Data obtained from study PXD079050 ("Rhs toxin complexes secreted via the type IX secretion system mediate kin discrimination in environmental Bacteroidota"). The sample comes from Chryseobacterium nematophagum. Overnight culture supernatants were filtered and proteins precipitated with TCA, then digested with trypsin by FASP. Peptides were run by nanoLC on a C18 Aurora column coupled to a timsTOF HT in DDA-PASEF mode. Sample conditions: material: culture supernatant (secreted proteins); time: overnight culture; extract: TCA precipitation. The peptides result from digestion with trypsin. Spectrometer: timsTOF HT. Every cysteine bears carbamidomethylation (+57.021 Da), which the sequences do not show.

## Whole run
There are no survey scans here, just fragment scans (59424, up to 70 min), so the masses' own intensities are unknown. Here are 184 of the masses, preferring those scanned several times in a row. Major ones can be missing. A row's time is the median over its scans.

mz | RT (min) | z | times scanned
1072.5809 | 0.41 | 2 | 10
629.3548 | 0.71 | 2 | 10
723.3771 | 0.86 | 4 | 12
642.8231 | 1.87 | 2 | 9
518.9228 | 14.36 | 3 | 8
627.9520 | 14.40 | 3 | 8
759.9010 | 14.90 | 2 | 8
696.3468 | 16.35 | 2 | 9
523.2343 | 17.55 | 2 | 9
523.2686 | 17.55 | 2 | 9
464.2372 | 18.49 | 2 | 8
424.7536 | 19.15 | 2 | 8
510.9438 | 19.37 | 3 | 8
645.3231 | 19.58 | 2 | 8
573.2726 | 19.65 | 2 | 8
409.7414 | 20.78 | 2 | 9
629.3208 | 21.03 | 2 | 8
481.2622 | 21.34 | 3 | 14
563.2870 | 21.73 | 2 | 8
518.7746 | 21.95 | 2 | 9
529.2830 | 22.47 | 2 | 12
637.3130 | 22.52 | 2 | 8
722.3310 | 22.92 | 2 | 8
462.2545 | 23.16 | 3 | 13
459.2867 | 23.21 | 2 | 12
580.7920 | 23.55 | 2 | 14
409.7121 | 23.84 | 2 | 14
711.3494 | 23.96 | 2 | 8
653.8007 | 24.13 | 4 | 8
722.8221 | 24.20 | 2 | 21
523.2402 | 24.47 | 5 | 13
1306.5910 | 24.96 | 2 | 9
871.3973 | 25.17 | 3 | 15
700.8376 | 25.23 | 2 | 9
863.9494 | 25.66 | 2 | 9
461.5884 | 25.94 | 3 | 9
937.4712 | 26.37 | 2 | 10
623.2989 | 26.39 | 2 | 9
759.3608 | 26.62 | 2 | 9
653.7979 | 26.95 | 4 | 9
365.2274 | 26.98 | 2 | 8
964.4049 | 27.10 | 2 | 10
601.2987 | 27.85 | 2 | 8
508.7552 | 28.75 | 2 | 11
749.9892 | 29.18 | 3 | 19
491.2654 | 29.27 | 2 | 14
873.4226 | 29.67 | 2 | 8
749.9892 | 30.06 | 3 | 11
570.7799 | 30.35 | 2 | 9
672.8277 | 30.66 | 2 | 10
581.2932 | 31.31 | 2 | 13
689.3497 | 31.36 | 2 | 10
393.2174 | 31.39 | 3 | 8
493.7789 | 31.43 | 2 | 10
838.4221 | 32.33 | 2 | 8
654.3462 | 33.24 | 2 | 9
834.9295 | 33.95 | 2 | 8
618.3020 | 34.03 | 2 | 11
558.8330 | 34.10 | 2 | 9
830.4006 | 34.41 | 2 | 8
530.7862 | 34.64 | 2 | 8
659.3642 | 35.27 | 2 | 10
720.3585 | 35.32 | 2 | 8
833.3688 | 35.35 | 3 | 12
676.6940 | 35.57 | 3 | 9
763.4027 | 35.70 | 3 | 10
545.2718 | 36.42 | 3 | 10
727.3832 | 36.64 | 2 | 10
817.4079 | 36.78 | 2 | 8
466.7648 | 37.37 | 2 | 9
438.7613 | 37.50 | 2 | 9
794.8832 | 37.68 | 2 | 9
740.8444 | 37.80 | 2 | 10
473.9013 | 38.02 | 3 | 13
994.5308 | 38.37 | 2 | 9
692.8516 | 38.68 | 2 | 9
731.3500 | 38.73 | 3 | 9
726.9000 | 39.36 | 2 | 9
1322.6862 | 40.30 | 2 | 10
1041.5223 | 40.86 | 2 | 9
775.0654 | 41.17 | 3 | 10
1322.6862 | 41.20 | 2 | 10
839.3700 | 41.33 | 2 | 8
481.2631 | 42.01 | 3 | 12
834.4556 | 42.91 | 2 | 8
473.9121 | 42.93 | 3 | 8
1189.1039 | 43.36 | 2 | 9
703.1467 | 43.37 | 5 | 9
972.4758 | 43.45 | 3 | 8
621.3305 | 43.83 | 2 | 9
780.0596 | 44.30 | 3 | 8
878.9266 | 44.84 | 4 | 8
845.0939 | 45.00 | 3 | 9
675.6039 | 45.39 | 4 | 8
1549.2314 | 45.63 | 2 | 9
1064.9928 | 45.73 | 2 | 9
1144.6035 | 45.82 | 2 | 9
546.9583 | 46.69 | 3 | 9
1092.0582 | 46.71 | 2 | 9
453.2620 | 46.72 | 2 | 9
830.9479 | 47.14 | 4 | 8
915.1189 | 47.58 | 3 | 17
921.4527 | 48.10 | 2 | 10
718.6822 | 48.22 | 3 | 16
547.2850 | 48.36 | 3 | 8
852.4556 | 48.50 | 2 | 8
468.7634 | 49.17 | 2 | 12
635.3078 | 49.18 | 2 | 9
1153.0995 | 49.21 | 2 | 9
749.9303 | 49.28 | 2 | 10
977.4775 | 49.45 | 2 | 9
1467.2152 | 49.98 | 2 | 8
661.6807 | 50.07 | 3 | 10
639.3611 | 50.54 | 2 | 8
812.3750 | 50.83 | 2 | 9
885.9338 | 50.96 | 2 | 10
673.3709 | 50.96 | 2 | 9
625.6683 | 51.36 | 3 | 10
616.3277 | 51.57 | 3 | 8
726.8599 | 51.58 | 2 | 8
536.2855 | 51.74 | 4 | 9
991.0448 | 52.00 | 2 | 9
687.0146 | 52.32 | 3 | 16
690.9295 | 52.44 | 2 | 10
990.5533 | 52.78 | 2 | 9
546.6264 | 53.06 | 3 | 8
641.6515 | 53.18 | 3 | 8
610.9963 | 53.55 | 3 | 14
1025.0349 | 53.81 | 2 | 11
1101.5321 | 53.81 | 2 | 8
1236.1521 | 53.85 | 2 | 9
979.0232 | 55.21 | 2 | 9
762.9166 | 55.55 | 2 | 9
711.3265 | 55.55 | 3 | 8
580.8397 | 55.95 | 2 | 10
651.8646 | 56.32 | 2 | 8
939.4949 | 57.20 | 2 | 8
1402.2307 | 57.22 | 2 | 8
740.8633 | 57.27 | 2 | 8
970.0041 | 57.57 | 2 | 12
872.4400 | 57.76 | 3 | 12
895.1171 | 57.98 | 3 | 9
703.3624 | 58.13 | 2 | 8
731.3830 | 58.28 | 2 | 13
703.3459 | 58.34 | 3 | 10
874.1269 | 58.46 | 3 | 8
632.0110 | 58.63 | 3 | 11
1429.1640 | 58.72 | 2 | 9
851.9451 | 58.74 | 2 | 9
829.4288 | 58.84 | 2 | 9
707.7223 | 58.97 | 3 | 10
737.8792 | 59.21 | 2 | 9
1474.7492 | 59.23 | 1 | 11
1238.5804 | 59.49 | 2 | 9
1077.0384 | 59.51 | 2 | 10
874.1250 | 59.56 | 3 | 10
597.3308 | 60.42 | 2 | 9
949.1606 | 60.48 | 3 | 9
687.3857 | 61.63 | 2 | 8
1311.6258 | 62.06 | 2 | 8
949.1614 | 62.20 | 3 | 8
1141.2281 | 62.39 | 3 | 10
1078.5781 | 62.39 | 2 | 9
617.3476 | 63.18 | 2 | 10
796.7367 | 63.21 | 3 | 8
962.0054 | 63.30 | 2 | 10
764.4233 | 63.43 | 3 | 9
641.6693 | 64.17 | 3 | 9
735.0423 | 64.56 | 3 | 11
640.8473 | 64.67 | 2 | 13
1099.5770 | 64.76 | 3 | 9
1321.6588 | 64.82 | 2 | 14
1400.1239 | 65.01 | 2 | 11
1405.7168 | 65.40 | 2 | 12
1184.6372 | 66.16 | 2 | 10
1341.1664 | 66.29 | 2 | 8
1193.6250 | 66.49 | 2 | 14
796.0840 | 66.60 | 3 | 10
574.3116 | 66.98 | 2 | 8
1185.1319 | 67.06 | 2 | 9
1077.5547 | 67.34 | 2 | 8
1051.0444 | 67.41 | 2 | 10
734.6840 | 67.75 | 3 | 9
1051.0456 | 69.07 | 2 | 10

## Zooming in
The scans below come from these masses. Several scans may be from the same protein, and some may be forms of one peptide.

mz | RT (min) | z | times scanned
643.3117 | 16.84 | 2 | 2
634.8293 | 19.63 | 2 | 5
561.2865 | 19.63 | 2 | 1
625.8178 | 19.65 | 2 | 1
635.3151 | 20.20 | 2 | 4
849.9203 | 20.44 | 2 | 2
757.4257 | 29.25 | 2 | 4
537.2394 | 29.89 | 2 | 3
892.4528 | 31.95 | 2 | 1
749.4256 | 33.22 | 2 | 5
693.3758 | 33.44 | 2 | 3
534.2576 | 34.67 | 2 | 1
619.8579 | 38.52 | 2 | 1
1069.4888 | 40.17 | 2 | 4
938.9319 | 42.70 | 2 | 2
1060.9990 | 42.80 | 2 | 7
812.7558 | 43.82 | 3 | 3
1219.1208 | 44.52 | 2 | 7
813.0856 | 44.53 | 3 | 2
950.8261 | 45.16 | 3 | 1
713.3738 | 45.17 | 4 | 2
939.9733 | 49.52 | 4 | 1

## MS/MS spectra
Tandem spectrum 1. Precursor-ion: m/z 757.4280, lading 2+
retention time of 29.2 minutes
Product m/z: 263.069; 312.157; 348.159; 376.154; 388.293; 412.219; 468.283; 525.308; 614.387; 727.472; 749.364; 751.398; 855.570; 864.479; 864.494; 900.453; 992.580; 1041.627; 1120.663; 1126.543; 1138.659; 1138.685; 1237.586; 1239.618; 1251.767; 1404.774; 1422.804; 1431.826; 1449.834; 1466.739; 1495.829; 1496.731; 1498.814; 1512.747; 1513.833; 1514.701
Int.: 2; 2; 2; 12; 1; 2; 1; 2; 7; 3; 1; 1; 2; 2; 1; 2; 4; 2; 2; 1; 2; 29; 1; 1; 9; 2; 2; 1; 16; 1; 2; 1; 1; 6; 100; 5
Peak identities: 388.293 [y_3]; 614.387 [y_5]; 727.472 [y_6]; 855.570 [y_7]; 1041.627 [y_9]; 1138.685 [y_10]; 1251.767 [y_11]; 263.069 [b_2]; 376.154 [b_3]; 900.453 [b_8]; 1126.543 [b_10]; 1239.618 [b_11]; 1120.663 [y_10-H2O]; 312.157 [b_3-CH4SO]; 348.159 [a_3]; 1513.833 [prec]; 412.219 [int(PADK)]; 468.283 [int(KIPE)]
Best candidate: M(+15.99)DIPADKIPELKK
Assignment confidence: 99%
Protein: Outer membrane lipoprotein carrier protein LolA (D1632_06185, A0A3M7LCP9)

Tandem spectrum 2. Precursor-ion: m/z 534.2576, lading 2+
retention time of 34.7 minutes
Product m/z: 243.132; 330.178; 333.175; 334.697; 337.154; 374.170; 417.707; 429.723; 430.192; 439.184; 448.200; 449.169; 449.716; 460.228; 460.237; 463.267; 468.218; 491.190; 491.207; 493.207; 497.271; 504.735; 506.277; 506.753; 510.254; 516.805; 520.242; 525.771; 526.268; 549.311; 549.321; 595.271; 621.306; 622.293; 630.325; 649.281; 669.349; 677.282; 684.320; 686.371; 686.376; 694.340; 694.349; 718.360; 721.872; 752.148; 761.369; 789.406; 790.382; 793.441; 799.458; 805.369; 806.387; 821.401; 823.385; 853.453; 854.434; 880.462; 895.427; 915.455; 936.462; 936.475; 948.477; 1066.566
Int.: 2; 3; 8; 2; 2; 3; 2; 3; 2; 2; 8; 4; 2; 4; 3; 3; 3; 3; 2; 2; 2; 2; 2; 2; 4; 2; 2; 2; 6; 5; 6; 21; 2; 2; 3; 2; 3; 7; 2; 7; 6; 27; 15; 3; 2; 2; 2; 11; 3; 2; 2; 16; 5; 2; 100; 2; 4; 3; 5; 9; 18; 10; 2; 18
Peak identities: 333.175 [y_3]; 448.200 [y_4]; 595.271 [y_5]; 694.340 [y_6]; 823.385 [y_7]; 936.462 [y_8]; 374.170 [b_3]; 430.192 [y_4-H2O]; 805.369 [y_7-H2O]; 460.228 [y_8-NH3^2]; 243.132 [int(IQ(+0.98))]; 491.207 [int(Q(+0.98)VFD)]
Best candidate: MIQ(+0.98)VFDGEK
Assignment confidence: 99%
Protein: Outer membrane lipoprotein carrier protein LolA (D1632_06185, A0A3M7LCP9)

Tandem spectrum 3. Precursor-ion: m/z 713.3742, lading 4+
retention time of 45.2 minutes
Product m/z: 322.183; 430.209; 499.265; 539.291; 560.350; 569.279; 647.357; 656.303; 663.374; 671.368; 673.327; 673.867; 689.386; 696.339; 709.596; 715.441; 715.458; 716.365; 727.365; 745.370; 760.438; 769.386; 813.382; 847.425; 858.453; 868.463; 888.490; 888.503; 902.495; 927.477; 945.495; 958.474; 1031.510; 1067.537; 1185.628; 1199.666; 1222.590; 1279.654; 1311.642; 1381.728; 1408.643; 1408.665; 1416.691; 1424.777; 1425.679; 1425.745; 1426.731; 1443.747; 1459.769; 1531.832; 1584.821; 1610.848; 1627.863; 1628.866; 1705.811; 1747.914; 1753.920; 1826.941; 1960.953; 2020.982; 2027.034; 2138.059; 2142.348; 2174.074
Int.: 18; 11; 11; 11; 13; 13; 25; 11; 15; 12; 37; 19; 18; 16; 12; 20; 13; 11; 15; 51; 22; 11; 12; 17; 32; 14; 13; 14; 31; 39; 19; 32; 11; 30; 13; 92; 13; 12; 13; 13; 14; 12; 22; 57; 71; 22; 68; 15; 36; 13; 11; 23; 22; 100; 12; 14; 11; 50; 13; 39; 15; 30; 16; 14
Peak identities: 560.350 [y_5]; 689.386 [y_6]; 902.495 [y_8]; 1199.666 [y_11]; 673.867 [y_12^2]; 1531.832 [y_14]; 1628.866 [y_15]; 745.370 [b_7]; 858.453 [b_8]; 945.495 [b_9]; 1222.590 [b_11]; 671.368 [y_6-H2O]; 1443.747 [y_13-NH3]; 1610.848 [y_15-H2O]; 727.365 [b_7-H2O]; 927.477 [b_9-H2O]; 430.209 [int(PANF)]
Best candidate: KSQ(+0.98)TIDALSYNPANFPTVNVEKIDGK
Assignment confidence: 80%
Alternatives: other, probability 20%
Protein: Outer membrane lipoprotein carrier protein LolA (D1632_06185, A0A3M7LCP9), if the peptide is right

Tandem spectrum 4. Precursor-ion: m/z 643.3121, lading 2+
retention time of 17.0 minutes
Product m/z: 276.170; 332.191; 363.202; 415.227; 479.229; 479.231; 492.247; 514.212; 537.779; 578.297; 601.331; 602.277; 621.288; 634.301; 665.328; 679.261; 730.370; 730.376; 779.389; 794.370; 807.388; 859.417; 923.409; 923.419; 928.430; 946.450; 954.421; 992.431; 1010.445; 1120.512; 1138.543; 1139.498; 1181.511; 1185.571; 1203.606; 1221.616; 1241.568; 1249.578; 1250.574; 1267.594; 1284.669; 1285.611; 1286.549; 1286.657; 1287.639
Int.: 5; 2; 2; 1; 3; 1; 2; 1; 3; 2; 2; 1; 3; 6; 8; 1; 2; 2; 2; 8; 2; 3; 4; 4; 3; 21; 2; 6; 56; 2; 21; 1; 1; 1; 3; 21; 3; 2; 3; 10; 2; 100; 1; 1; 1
Peak identities: 332.191 [y_3]; 479.229 [y_4]; 578.297 [y_5]; 665.328 [y_6]; 794.370 [y_7]; 923.419 [y_8]; 1010.445 [y_9]; 1138.543 [y_10]; 276.170 [b_2]; 363.202 [b_3]; 492.247 [b_4]; 621.288 [b_5]; 807.388 [b_7]; 954.421 [b_8]; 1139.498 [b_10]; 415.227 [y_4-CH4SO]; 601.331 [y_6-CH4SO]; 730.370 [y_7-CH4SO]; 859.417 [y_8-CH4SO]; 946.450 [y_9-CH4SO]; 992.431 [y_9-H2O]; 779.389 [a_7]; 634.301 [prec-H2O^2]; 1285.611 [prec]
Best candidate: FKSEQ(+0.98)SVM(+15.99)GQK
Assignment confidence: 99%
Protein: Outer membrane lipoprotein carrier protein LolA (D1632_06185, A0A3M7LCP9)

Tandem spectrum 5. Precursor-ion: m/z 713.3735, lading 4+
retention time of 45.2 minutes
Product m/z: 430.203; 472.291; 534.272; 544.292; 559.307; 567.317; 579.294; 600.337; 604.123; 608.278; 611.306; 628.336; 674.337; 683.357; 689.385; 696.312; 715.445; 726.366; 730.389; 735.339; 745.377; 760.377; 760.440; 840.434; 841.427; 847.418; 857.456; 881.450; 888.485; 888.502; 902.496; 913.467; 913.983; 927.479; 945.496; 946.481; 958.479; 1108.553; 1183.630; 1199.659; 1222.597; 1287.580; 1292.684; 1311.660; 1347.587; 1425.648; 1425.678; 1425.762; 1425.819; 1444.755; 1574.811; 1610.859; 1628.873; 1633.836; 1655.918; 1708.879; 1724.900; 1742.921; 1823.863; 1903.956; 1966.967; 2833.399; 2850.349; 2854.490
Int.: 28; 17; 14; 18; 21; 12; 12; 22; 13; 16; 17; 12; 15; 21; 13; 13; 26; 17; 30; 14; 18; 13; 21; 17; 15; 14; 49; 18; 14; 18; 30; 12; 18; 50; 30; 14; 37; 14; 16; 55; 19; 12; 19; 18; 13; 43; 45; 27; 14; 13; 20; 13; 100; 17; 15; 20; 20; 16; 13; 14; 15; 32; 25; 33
Peak identities: 689.385 [y_6]; 902.496 [y_8]; 1199.659 [y_11]; 600.337 [y_11^2]; 1628.873 [y_15]; 1742.921 [y_16]; 559.307 [b_5]; 674.337 [b_6]; 745.377 [b_7]; 945.496 [b_9]; 1108.553 [b_10]; 1222.597 [b_11]; 1610.859 [y_15-H2O]; 1724.900 [y_16-H2O]; 841.427 [b_8-NH3]; 927.479 [b_9-H2O]
Best candidate: KSQ(+0.98)TIDALSYNPANFPTVNVEKIDGK
Assignment confidence: 85%
Alternatives: other, probability 15%
Protein: Outer membrane lipoprotein carrier protein LolA (D1632_06185, A0A3M7LCP9)

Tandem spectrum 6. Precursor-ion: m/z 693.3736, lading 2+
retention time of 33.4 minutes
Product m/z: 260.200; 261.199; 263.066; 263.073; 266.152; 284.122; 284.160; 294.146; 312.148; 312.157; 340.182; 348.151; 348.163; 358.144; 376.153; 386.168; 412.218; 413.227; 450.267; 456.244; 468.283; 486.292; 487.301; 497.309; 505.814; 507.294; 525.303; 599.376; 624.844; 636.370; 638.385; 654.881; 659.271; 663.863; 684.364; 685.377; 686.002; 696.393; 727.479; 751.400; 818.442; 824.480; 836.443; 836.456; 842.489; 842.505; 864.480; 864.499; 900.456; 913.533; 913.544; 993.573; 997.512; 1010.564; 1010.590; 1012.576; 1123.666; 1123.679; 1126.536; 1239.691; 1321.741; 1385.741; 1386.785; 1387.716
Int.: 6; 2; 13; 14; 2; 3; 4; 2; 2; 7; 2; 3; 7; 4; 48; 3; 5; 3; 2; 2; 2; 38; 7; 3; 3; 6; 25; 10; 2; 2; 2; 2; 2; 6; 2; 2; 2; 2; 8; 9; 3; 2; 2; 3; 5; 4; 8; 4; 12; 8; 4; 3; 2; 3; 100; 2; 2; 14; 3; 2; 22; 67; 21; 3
Against scan 1, this peptide measures about 128.11 Da lighter. Shared peaks include scan 1's b_2, b_3, b_8 and b_10. Moved by the same mass: scan 1's y_6 to 599.376 (y_5 here), y_9 to 913.533 (y_8 here), y_10 to 1010.590 (y_9 here), y_11 to 1123.666 (y_10 here).
Peak identities: 260.200 [y_2]; 486.292 [y_4]; 599.376 [y_5]; 727.479 [y_6]; 842.505 [y_7]; 913.533 [y_8]; 1010.590 [y_9]; 1123.666 [y_10]; 263.066 [b_2]; 376.153 [b_3]; 659.271 [b_6]; 900.456 [b_8]; 997.512 [b_9]; 1126.536 [b_10]; 468.283 [y_4-H2O]; 824.480 [y_7-H2O]; 993.573 [y_9-NH3]; 312.157 [b_3-CH4SO]; 358.144 [b_3-H2O]; 836.456 [b_8-CH4SO]; 348.163 [a_3]; 684.364 [prec-H2O^2]; 1385.741 [prec]; 284.122 [int(PAD)]; 412.218 [int(PADK)]; 525.303 [int(PADKI)]
Best candidate: M(+15.99)DIPADKIPELK
Assignment confidence: 99%
Protein: Outer membrane lipoprotein carrier protein LolA (D1632_06185, A0A3M7LCP9)

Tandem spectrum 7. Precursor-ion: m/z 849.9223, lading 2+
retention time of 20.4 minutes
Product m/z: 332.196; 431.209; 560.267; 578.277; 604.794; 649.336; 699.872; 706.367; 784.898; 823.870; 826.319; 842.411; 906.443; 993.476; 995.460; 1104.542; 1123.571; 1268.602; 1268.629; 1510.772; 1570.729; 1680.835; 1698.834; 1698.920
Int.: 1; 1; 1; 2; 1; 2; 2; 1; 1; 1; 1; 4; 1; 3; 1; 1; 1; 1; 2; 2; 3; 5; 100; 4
Peak identities: 332.196 [y_3]; 649.336 [y_6]; 906.443 [y_8]; 993.476 [y_9]; 1268.629 [y_11]; 1510.772 [y_13]; 431.209 [b_4]; 578.277 [b_5]; 706.367 [b_6]; 1104.542 [y_10-NH3]; 560.267 [b_5-H2O]; 1698.834 [prec]
Best candidate: MGNKFKSEQSVMGQK
Assignment confidence: 90%
Protein: Outer membrane lipoprotein carrier protein LolA (D1632_06185, A0A3M7LCP9)

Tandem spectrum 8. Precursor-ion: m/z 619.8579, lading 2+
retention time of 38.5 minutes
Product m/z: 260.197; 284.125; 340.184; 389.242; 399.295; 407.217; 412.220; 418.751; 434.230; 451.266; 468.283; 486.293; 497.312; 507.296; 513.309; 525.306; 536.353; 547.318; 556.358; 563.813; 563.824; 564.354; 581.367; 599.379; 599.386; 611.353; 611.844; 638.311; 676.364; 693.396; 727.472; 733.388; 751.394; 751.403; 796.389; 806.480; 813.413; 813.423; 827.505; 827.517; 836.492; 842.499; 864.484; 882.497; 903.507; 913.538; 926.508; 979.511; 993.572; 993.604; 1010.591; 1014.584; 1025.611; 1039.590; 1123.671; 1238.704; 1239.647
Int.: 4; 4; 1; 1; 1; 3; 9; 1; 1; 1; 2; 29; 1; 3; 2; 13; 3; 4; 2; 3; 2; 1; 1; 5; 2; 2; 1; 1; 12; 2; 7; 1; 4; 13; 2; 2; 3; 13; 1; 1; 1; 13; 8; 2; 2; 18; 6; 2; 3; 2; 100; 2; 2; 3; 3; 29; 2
Compared with scan 6, the neutral mass is about 147.03 Da lighter. Shared peaks include that scan's y_2, y_4, y_5, y_6, y_7, y_8, y_9 and y_10. Moved by the same mass: that scan's b_10 to 979.511 (b_9 here).
Peak identities: 260.197 [y_2]; 389.242 [y_3]; 486.293 [y_4]; 599.379 [y_5]; 727.472 [y_6]; 842.499 [y_7]; 913.538 [y_8]; 1010.591 [y_9]; 1123.671 [y_10]; 979.511 [b_9]; 468.283 [y_4-H2O]; 581.367 [y_5-H2O]; 993.572 [y_9-NH3]; 1238.704 [prec]; 284.125 [int(PAD)]; 340.184 [int(IPE)]; 412.220 [int(PADK)]; 525.306 [int(PADKI)]
Best candidate: DIPADKIPELK
Assignment confidence: 99%
Protein: Outer membrane lipoprotein carrier protein LolA (D1632_06185, A0A3M7LCP9)

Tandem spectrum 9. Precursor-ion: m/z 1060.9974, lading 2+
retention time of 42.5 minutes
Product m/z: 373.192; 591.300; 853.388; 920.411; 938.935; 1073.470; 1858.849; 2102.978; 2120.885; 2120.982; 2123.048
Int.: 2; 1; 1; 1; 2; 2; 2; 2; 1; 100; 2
Peak identities: 591.300 [y_5]; 853.388 [y_7]; 1073.470 [y_9]; 938.935 [y_16^2]; 373.192 [b_3]; 920.411 [b_8]; 1858.849 [y_16-H2O]; 2120.982 [prec]
Best candidate: MIQVFDGEKGYFDQMGQK
Assignment confidence: 90%
Protein: Outer membrane lipoprotein carrier protein LolA (D1632_06185, A0A3M7LCP9)

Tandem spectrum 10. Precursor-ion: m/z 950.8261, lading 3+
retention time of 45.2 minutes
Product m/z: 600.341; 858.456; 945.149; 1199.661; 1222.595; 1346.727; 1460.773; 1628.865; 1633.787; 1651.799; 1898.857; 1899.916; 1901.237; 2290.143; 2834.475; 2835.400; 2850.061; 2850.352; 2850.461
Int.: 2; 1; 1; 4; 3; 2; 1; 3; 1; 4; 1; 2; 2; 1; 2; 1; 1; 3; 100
The same neutral mass as scan 5, at another charge and at about the same time. Recurring here: scan 5's b_11, y_11, y_11^2 and y_15.
Peak identities: 1199.661 [y_11]; 600.341 [y_11^2]; 1346.727 [y_12]; 1460.773 [y_13]; 1628.865 [y_15]; 858.456 [b_8]; 1222.595 [b_11]; 1651.799 [b_15]; 1633.787 [b_15-H2O]; 945.149 [prec-NH3^3]; 2850.461 [prec]
Best candidate: KSQ(+0.98)TIDALSYNPANFPTVNVEKIDGK
Assignment confidence: 50%
Alternatives: other, probability 50%
Protein: Outer membrane lipoprotein carrier protein LolA (D1632_06185, A0A3M7LCP9), if the peptide is right

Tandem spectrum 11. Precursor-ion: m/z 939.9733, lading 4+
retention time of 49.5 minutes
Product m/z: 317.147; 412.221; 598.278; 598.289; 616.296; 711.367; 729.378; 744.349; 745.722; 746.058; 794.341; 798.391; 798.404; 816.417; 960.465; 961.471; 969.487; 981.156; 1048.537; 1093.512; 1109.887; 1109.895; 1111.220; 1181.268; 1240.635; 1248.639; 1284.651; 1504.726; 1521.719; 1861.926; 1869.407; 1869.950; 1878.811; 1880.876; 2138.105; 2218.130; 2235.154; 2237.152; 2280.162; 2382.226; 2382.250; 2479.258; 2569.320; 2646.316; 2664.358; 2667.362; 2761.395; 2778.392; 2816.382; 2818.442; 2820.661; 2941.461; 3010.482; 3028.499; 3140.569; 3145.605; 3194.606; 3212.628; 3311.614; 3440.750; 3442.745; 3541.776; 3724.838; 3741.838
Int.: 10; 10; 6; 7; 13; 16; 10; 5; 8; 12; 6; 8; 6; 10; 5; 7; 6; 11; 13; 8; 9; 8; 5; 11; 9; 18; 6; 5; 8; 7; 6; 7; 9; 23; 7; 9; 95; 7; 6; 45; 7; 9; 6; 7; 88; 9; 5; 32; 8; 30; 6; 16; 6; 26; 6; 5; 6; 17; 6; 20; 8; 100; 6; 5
Peak identities: 969.487 [y_17^2]; 2138.105 [y_19]; 2235.154 [y_20]; 745.722 [y_20^3]; 2382.226 [y_21]; 1248.639 [y_22^2]; 2664.358 [y_24]; 2778.392 [y_25]; 2941.461 [y_26]; 981.156 [y_26^3]; 3028.499 [y_27]; 3212.628 [y_29]; 1109.887 [y_30^3]; 3440.750 [y_31]; 3541.776 [y_32]; 1181.268 [y_32^3]; 317.147 [b_3]; 616.296 [b_6]; 729.378 [b_7]; 816.417 [b_8]; 1093.512 [b_10]; 2818.442 [b_26]; 3194.606 [b_29]; 2218.130 [y_20-NH3]; 2479.258 [y_22-NH3]; 2646.316 [y_24-H2O]; 2761.395 [y_25-NH3]; 3010.482 [y_27-H2O]; 412.221 [b_4-H2O]; 598.278 [b_6-H2O]; 711.367 [b_7-H2O]; 961.471 [b_9-H2O]; 1504.726 [b_14-H2O]; 746.058 [y_20^3+i]
Best candidate: SQTIDALSYNPANFPTVNVEKIDGKDYNVLTSDK
Assignment confidence: 99%
Protein: Outer membrane lipoprotein carrier protein LolA (D1632_06185, A0A3M7LCP9)

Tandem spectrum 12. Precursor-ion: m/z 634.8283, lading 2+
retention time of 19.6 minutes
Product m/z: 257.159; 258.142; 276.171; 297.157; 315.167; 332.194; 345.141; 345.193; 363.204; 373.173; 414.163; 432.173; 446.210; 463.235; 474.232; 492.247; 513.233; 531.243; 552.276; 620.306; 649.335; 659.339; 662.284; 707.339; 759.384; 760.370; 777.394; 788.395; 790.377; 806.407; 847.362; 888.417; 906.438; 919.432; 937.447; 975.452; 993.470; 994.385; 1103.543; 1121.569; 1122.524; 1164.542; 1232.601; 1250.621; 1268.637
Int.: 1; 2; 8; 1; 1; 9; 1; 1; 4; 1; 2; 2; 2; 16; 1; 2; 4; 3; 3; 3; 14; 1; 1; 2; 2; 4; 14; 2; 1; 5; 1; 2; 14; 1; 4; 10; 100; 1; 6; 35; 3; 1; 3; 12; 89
Against scan 7, the neutral mass is about 430.19 Da lighter. Recurring here: scan 7's y_3, y_6, y_8 and y_9. Moved by the same mass: scan 7's b_6 to 276.171 (b_2 here).
Peak identities: 332.194 [y_3]; 463.235 [y_4]; 649.335 [y_6]; 777.394 [y_7]; 906.438 [y_8]; 993.470 [y_9]; 1121.569 [y_10]; 276.171 [b_2]; 363.204 [b_3]; 492.247 [b_4]; 620.306 [b_5]; 707.339 [b_6]; 806.407 [b_7]; 937.447 [b_8]; 1122.524 [b_10]; 257.159 [y_2-H2O]; 258.142 [y_2-NH3]; 315.167 [y_3-NH3]; 446.210 [y_4-NH3]; 759.384 [y_7-H2O]; 760.370 [y_7-NH3]; 975.452 [y_9-H2O]; 552.276 [y_10-H2O^2]; 345.193 [b_3-H2O]; 474.232 [b_4-H2O]; 788.395 [b_7-H2O]; 919.432 [b_8-H2O]; 1268.637 [prec]; 345.141 [int(SEQ)]; 432.173 [int(SEQS)]
Best candidate: FKSEQSVMGQK
Assignment confidence: 90%
Protein: Outer membrane lipoprotein carrier protein LolA (D1632_06185, A0A3M7LCP9)

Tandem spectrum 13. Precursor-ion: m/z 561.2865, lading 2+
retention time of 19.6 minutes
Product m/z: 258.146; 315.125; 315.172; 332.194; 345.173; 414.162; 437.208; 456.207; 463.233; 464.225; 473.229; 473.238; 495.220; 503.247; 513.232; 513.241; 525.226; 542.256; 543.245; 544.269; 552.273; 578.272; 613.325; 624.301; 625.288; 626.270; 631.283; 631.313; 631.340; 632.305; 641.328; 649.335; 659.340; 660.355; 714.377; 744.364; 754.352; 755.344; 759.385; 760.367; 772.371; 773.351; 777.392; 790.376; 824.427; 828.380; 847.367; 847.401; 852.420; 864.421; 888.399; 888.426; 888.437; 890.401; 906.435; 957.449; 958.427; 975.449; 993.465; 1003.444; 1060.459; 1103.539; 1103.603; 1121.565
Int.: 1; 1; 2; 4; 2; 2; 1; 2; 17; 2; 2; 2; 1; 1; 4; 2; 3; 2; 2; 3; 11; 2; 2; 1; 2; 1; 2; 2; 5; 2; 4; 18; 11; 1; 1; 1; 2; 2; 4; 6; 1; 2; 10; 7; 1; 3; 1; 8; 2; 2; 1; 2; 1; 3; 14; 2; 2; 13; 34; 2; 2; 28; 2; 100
Against scan 12, the neutral mass is about 147.08 Da lighter. Recurring here: that scan's y_3, y_4, y_6, y_7, y_8 and y_9. Shifted by that mass: scan 12's b_4 to 345.173 (b_3 here), b_7 to 659.340 (b_6 here), b_8 to 790.376 (b_7 here), b_10 to 975.449 (b_9 here).
Peak identities: 332.194 [y_3]; 463.233 [y_4]; 649.335 [y_6]; 777.392 [y_7]; 906.435 [y_8]; 993.465 [y_9]; 345.173 [b_3]; 473.238 [b_4]; 659.340 [b_6]; 790.376 [b_7]; 847.401 [b_8]; 975.449 [b_9]; 258.146 [y_2-NH3]; 315.172 [y_3-NH3]; 631.313 [y_6-H2O]; 632.305 [y_6-NH3]; 759.385 [y_7-H2O]; 760.367 [y_7-NH3]; 888.426 [y_8-H2O]; 456.207 [b_4-NH3]; 542.256 [b_5-H2O]; 543.245 [b_5-NH3]; 641.328 [b_6-H2O]; 772.371 [b_7-H2O]; 773.351 [b_7-NH3]; 957.449 [b_9-H2O]; 958.427 [b_9-NH3]; 631.340 [a_6]; 552.273 [prec-H2O^2]; 1121.565 [prec]
Best candidate: KSEQSVMGQK
Assignment confidence: 99%
Protein: Outer membrane lipoprotein carrier protein LolA (D1632_06185, A0A3M7LCP9)

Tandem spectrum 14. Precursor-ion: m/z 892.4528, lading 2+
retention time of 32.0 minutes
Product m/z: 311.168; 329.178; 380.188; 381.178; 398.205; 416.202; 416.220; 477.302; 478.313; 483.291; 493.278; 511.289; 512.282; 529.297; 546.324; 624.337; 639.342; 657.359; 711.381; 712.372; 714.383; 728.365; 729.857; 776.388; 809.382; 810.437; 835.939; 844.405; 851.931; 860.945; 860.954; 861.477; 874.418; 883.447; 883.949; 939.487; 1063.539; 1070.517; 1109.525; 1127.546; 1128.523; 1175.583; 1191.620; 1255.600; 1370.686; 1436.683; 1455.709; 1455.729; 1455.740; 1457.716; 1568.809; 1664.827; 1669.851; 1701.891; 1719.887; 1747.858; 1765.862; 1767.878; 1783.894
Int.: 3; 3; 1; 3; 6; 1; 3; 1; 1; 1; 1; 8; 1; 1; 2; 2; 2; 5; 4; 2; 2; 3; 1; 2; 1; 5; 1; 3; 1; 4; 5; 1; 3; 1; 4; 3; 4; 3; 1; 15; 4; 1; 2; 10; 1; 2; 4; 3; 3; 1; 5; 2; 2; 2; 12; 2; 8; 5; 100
Peak identities: 477.302 [y_4]; 624.337 [y_5]; 711.381 [y_6]; 810.437 [y_7]; 939.487 [y_8]; 1070.517 [y_9]; 1127.546 [y_10]; 1255.600 [y_11]; 1455.709 [y_13]; 728.365 [y_13^2]; 1568.809 [y_14]; 1669.851 [y_15]; 329.178 [b_3]; 416.220 [b_4]; 529.297 [b_5]; 657.359 [b_6]; 714.383 [b_7]; 1063.539 [y_10-CH4SO]; 1109.525 [y_10-H2O]; 776.388 [y_14-NH3^2]; 311.168 [b_3-H2O]; 398.205 [b_4-H2O]; 511.289 [b_5-H2O]; 639.342 [b_6-H2O]; 883.447 [prec-H2O^2]; 883.949 [prec-NH3^2]; 1783.894 [prec]
Best candidate: NTLSLQGMEVSM(+15.99)TTKK
Assignment confidence: 99%
Protein: Outer membrane lipoprotein carrier protein LolA (D1632_06185, A0A3M7LCP9)

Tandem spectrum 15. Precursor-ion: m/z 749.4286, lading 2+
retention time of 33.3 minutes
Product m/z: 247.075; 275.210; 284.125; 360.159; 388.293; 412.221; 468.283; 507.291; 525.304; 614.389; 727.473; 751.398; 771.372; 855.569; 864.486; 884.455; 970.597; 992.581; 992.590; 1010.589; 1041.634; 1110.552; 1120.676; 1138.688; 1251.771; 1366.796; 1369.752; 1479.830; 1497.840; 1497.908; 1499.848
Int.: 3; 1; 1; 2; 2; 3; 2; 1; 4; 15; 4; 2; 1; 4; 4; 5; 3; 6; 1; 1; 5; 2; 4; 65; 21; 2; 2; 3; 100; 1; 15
Compared with scan 1, the neutral mass is about 16.00 Da lighter. The peaks in common include scan 1's y_3, y_5, y_6, y_7, y_9, y_10 and y_11. Shifted by that mass: that scan's b_2 to 247.075, b_3 to 360.159, b_8 to 884.455, b_10 to 1110.552.
Peak identities: 275.210 [y_2]; 388.293 [y_3]; 614.389 [y_5]; 727.473 [y_6]; 855.569 [y_7]; 970.597 [y_8]; 1041.634 [y_9]; 1138.688 [y_10]; 1251.771 [y_11]; 1366.796 [y_12]; 247.075 [b_2]; 360.159 [b_3]; 771.372 [b_7]; 884.455 [b_8]; 1110.552 [b_10]; 1120.676 [y_10-H2O]; 1497.840 [prec]; 284.125 [int(PAD)]; 412.221 [int(PADK)]; 468.283 [int(KIPE)]; 525.304 [int(PADKI)]
Best candidate: MDIPADKIPELKK
Assignment confidence: 99%
Protein: Outer membrane lipoprotein carrier protein LolA (D1632_06185, A0A3M7LCP9)

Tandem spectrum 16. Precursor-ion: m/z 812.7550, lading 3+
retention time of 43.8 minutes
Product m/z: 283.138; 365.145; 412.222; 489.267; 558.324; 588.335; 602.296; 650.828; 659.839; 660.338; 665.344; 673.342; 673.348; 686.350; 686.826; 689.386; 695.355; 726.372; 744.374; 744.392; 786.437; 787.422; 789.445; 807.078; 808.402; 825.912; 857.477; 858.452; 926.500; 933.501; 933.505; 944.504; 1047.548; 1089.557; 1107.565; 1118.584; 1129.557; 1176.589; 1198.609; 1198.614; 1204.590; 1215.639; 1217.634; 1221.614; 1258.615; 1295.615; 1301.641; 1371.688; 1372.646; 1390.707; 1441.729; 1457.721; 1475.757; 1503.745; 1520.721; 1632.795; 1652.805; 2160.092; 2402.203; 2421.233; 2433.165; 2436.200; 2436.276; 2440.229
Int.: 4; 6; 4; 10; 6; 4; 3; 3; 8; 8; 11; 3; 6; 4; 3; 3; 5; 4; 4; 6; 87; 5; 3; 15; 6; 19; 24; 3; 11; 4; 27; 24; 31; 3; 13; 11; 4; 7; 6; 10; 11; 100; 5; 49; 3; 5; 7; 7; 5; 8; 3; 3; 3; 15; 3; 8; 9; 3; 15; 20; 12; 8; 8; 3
Peak identities: 489.267 [y_4]; 588.335 [y_5]; 689.386 [y_6]; 786.437 [y_7]; 933.505 [y_8]; 1047.548 [y_9]; 1118.584 [y_10]; 1215.639 [y_11]; 665.344 [y_12^2]; 558.324 [b_5]; 673.348 [b_6]; 744.392 [b_7]; 857.477 [b_8]; 944.504 [b_9]; 1107.565 [b_10]; 1221.614 [b_11]; 659.839 [b_12^2]; 695.355 [b_13^2]; 1503.745 [b_14]; 825.912 [b_15^2]; 1198.609 [y_11-NH3]; 726.372 [b_7-H2O]; 926.500 [b_9-H2O]; 1089.557 [b_10-H2O]; 1204.590 [b_11-NH3]; 1301.641 [b_12-NH3]; 650.828 [b_12-H2O^2]; 1371.688 [b_13-H2O]; 686.350 [b_13-H2O^2]; 1632.795 [b_15-H2O]; 1475.757 [a_14]; 807.078 [prec-NH3^3]; 283.138 [int(NPA)]; 365.145 [int(SYN)]; 412.222 [int(PTVN)]; 660.338 [b_12^2+i]
Best candidate: KSQTIDALSYNPANFPTVNVEK
Assignment confidence: 99%
Protein: Outer membrane lipoprotein carrier protein LolA (D1632_06185, A0A3M7LCP9)

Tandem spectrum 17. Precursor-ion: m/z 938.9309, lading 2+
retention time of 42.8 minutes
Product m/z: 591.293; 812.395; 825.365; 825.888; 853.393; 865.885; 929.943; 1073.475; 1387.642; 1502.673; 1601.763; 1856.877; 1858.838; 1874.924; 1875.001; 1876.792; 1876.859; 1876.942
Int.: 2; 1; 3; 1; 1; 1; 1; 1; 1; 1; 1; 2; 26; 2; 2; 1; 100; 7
Relative to scan 9, the neutral mass is about 244.13 Da lighter. Recurring here: that scan's y_5, y_7 and y_9.
Peak identities: 591.293 [y_5]; 853.393 [y_7]; 1073.475 [y_9]; 1387.642 [y_12]; 1502.673 [y_13]; 825.365 [y_14^2]; 865.885 [b_15^2]; 929.943 [prec-H2O^2]; 1876.859 [prec]
Best candidate: QVFDGEKGYFDQMGQK
Assignment confidence: 90%
Protein: Outer membrane lipoprotein carrier protein LolA (D1632_06185, A0A3M7LCP9)

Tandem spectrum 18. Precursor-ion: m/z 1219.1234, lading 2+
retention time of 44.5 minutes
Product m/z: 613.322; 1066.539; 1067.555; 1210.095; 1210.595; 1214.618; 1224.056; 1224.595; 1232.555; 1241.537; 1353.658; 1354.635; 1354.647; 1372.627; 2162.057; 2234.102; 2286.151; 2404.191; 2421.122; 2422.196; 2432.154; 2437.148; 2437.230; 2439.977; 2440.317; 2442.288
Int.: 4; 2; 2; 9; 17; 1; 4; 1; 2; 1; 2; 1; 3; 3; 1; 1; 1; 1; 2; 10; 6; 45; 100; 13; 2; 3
Peak identities: -
Best candidate: no reliable match

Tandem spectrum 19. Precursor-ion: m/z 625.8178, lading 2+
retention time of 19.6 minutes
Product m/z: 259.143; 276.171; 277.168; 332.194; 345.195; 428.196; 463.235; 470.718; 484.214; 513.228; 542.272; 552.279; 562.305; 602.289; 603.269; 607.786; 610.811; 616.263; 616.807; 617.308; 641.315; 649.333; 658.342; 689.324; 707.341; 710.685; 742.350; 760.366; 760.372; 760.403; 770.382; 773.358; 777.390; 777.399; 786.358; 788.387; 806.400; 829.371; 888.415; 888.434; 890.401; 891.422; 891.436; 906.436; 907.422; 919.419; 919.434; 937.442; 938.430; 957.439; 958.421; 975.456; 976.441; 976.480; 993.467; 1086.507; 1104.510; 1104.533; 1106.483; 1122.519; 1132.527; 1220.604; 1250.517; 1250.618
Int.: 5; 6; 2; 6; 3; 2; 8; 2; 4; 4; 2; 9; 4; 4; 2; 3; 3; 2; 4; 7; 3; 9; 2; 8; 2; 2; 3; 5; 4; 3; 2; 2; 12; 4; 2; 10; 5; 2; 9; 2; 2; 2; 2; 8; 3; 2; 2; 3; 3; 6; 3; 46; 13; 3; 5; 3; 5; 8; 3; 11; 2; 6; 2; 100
Compared with scan 12, this peptide measures about 18.02 Da lighter. Shared peaks include scan 12's b_2, y_3, y_4, y_6, y_7 and y_8. Moved by the same mass: that scan's b_5 to 602.289, b_6 to 689.324, b_7 to 788.387, b_8 to 919.434, b_10 to 1104.510.
Peak identities: 332.194 [y_3]; 463.235 [y_4]; 562.305 [y_5]; 649.333 [y_6]; 777.390 [y_7]; 906.436 [y_8]; 975.456 [y_9]; 552.279 [y_10^2]; 276.171 [b_2]; 345.195 [b_3]; 602.289 [b_5]; 689.324 [b_6]; 788.387 [b_7]; 919.434 [b_8]; 976.441 [b_9]; 1104.510 [b_10]; 760.366 [y_7-NH3]; 888.415 [y_8-H2O]; 957.439 [y_9-H2O]; 958.421 [y_9-NH3]; 259.143 [b_2-NH3]; 770.382 [b_7-H2O]; 1086.507 [b_10-H2O]; 760.403 [a_7]; 891.436 [a_8]; 616.807 [prec-H2O^2]; 617.308 [prec-NH3^2]; 1250.618 [prec]
Best candidate: FKS(-18.01)EQSVMGQK
Assignment confidence: 85%
Alternatives: FKSE(-18.01)QSVMGQK, probability 5%
Protein: Outer membrane lipoprotein carrier protein LolA (D1632_06185, A0A3M7LCP9)

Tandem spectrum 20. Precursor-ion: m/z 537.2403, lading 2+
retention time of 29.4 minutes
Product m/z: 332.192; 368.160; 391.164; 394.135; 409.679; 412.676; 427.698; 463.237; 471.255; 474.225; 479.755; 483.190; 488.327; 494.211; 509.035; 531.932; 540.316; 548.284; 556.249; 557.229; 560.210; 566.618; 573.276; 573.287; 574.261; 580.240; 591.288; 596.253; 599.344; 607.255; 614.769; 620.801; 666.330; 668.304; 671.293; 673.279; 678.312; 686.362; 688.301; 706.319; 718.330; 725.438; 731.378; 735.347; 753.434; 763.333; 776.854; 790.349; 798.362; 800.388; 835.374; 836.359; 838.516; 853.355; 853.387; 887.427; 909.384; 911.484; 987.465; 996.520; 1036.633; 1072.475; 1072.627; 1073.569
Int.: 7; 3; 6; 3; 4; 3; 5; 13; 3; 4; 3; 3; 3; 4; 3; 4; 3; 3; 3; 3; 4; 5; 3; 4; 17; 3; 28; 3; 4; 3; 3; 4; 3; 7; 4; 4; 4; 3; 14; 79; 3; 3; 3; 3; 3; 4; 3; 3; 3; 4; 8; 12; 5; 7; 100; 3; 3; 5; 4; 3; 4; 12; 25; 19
Peak identities: 332.192 [y_3]; 463.237 [y_4]; 591.288 [y_5]; 706.319 [y_6]; 853.387 [y_7]; 368.160 [b_3]; 483.190 [b_4]; 574.261 [y_5-NH3]; 688.301 [y_6-H2O]; 835.374 [y_7-H2O]; 836.359 [y_7-NH3]; 391.164 [int(FDQ)]
Best candidate: GYFDQMGQK
Assignment confidence: 99%
Protein: Outer membrane lipoprotein carrier protein LolA (D1632_06185, A0A3M7LCP9)

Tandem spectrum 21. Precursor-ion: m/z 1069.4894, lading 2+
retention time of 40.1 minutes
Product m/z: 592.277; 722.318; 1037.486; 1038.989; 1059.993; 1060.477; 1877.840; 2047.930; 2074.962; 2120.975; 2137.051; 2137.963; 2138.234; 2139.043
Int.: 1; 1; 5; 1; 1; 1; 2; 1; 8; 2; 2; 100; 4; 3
Peak identities: 592.277 [y_5]; 1877.840 [y_16]; 1037.486 [prec-CH4SO^2]; 1060.477 [prec-H2O^2]; 2137.963 [prec]
Best candidate: M(+15.99)IQVFDGEKGYFDQ(+0.98)MGQK
Assignment confidence: 30%
Alternatives: M(+15.99)IQVFDGEKGYFDQMGQ(+0.98)K, probability 25%; other, probability 45%
Protein: Outer membrane lipoprotein carrier protein LolA (D1632_06185, A0A3M7LCP9), if the peptide is right

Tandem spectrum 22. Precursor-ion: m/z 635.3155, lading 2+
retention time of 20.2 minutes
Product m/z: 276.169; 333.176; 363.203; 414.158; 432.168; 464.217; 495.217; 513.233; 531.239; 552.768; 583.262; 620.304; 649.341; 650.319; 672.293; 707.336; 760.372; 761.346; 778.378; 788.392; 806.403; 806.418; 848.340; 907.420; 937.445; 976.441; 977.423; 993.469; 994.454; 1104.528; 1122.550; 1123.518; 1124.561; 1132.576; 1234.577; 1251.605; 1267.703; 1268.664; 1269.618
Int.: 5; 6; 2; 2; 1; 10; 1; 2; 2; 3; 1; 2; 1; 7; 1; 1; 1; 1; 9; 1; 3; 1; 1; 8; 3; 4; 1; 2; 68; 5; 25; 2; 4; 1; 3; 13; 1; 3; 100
Against scan 12, this peptide measures about 0.97 Da heavier. The peaks in common include scan 12's b_2, b_3, b_5, b_6, b_7 and b_8. Shifted by that mass: that scan's b_10 to 1123.518, y_3 to 333.176, y_4 to 464.217, y_6 to 650.319, y_7 to 778.378.
Peak identities: 333.176 [y_3]; 464.217 [y_4]; 650.319 [y_6]; 778.378 [y_7]; 907.420 [y_8]; 1122.550 [y_10]; 276.169 [b_2]; 363.203 [b_3]; 620.304 [b_5]; 707.336 [b_6]; 806.403 [b_7]; 937.445 [b_8]; 1123.518 [b_10]; 760.372 [y_7-H2O]; 761.346 [y_7-NH3]; 1104.528 [y_10-H2O]; 552.768 [y_10-H2O^2]; 788.392 [b_7-H2O]; 1269.618 [prec]
Best candidate: FKSEQSVMGQ(+0.98)K
Assignment confidence: 99%
Protein: Outer membrane lipoprotein carrier protein LolA (D1632_06185, A0A3M7LCP9)

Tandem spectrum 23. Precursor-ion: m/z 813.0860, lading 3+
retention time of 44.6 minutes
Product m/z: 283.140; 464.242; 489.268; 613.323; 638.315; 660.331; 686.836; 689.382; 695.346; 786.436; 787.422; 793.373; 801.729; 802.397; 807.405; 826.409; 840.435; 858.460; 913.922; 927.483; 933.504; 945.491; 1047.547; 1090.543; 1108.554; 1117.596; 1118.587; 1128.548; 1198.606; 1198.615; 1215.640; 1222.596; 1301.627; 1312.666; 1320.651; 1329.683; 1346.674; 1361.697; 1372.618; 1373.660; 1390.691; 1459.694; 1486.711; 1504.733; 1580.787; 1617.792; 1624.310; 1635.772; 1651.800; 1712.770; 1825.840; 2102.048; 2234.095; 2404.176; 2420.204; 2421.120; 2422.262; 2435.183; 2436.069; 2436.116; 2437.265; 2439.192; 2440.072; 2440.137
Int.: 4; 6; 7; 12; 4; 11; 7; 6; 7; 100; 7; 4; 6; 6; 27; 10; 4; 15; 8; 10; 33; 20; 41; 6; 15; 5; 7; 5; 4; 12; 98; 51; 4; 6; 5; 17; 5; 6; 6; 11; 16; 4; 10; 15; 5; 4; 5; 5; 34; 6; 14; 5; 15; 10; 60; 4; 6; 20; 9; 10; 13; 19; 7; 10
Relative to scan 16, the neutral mass is about 0.99 Da heavier. Shared peaks include scan 16's y_4, y_6, y_7, y_8, y_9, y_10 and y_11. Shifted by that mass, divided by the ion's charge: that scan's b_8 to 858.460, b_9 to 945.491, b_10 to 1108.554, b_11 to 1222.596, b_12^2 to 660.331.
Peak identities: 489.268 [y_4]; 689.382 [y_6]; 786.436 [y_7]; 933.504 [y_8]; 1047.547 [y_9]; 1118.587 [y_10]; 1215.640 [y_11]; 1329.683 [y_12]; 858.460 [b_8]; 945.491 [b_9]; 1108.554 [b_10]; 1222.596 [b_11]; 660.331 [b_12^2]; 1390.691 [b_13]; 1504.733 [b_14]; 1651.800 [b_15]; 826.409 [b_15^2]; 1198.606 [y_11-NH3]; 1312.666 [y_12-NH3]; 927.483 [b_9-H2O]; 464.242 [b_9-H2O^2]; 1090.543 [b_10-H2O]; 1373.660 [b_13-NH3]; 686.836 [b_13-H2O^2]; 1486.711 [b_14-H2O]; 807.405 [prec-NH3^3]; 283.140 [int(NPA)]
Best candidate: KSQ(+0.98)TIDALSYNPANFPTVNVEK
Assignment confidence: 80%
Alternatives: other, probability 20%
Protein: Outer membrane lipoprotein carrier protein LolA (D1632_06185, A0A3M7LCP9), if the peptide is right

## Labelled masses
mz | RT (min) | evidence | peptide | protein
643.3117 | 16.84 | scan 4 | FKSEQ(+0.98)SVM(+15.99)GQK | Outer membrane lipoprotein carrier protein LolA (A0A3M7LCP9)
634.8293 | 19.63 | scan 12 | FKSEQSVMGQK | Outer membrane lipoprotein carrier protein LolA (A0A3M7LCP9)
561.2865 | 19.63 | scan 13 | KSEQSVMGQK | Outer membrane lipoprotein carrier protein LolA (A0A3M7LCP9)
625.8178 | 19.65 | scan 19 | FKS(-18.01)EQSVMGQK (site uncertain) | Outer membrane lipoprotein carrier protein LolA (A0A3M7LCP9)
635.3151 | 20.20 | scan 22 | FKSEQSVMGQ(+0.98)K | Outer membrane lipoprotein carrier protein LolA (A0A3M7LCP9)
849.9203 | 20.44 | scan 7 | MGNKFKSEQSVMGQK | Outer membrane lipoprotein carrier protein LolA (A0A3M7LCP9)
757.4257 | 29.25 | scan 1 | M(+15.99)DIPADKIPELKK | Outer membrane lipoprotein carrier protein LolA (A0A3M7LCP9)
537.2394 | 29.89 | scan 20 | GYFDQMGQK | Outer membrane lipoprotein carrier protein LolA (A0A3M7LCP9)
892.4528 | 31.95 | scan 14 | NTLSLQGMEVSM(+15.99)TTKK | Outer membrane lipoprotein carrier protein LolA (A0A3M7LCP9)
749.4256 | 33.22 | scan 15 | MDIPADKIPELKK | Outer membrane lipoprotein carrier protein LolA (A0A3M7LCP9)
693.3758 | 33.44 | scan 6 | M(+15.99)DIPADKIPELK | Outer membrane lipoprotein carrier protein LolA (A0A3M7LCP9)
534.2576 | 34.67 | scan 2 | MIQ(+0.98)VFDGEK | Outer membrane lipoprotein carrier protein LolA (A0A3M7LCP9)
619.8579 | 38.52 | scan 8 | DIPADKIPELK | Outer membrane lipoprotein carrier protein LolA (A0A3M7LCP9)
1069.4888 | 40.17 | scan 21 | M(+15.99)IQVFDGEKGYFDQ(+0.98)MGQK (only a guess) | Outer membrane lipoprotein carrier protein LolA (A0A3M7LCP9), if the peptide is right
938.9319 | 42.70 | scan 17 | QVFDGEKGYFDQMGQK | Outer membrane lipoprotein carrier protein LolA (A0A3M7LCP9)
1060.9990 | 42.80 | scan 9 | MIQVFDGEKGYFDQMGQK | Outer membrane lipoprotein carrier protein LolA (A0A3M7LCP9)
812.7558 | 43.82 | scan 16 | KSQTIDALSYNPANFPTVNVEK | Outer membrane lipoprotein carrier protein LolA (A0A3M7LCP9)
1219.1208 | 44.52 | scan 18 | unknown | -
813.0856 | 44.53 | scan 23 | KSQ(+0.98)TIDALSYNPANFPTVNVEK (uncertain) | Outer membrane lipoprotein carrier protein LolA (A0A3M7LCP9), if the peptide is right
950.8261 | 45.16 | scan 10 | KSQ(+0.98)TIDALSYNPANFPTVNVEKIDGK (uncertain) | Outer membrane lipoprotein carrier protein LolA (A0A3M7LCP9), if the peptide is right
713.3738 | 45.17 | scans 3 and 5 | KSQ(+0.98)TIDALSYNPANFPTVNVEKIDGK | Outer membrane lipoprotein carrier protein LolA (A0A3M7LCP9)
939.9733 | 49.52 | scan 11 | SQTIDALSYNPANFPTVNVEKIDGKDYNVLTSDK | Outer membrane lipoprotein carrier protein LolA (A0A3M7LCP9)

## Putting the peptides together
- Scans 1, 2, 4, 5, 6, 7, 8, 9, 11, 12, 13, 14, 15, 16, 17, 19, 20 and 22: 14 peptides of Outer membrane lipoprotein carrier protein LolA (D1632_06185, A0A3M7LCP9). These scans cover residues 65-160 of its 227 residues. Scans 3, 10, 21 and 23 may belong here too.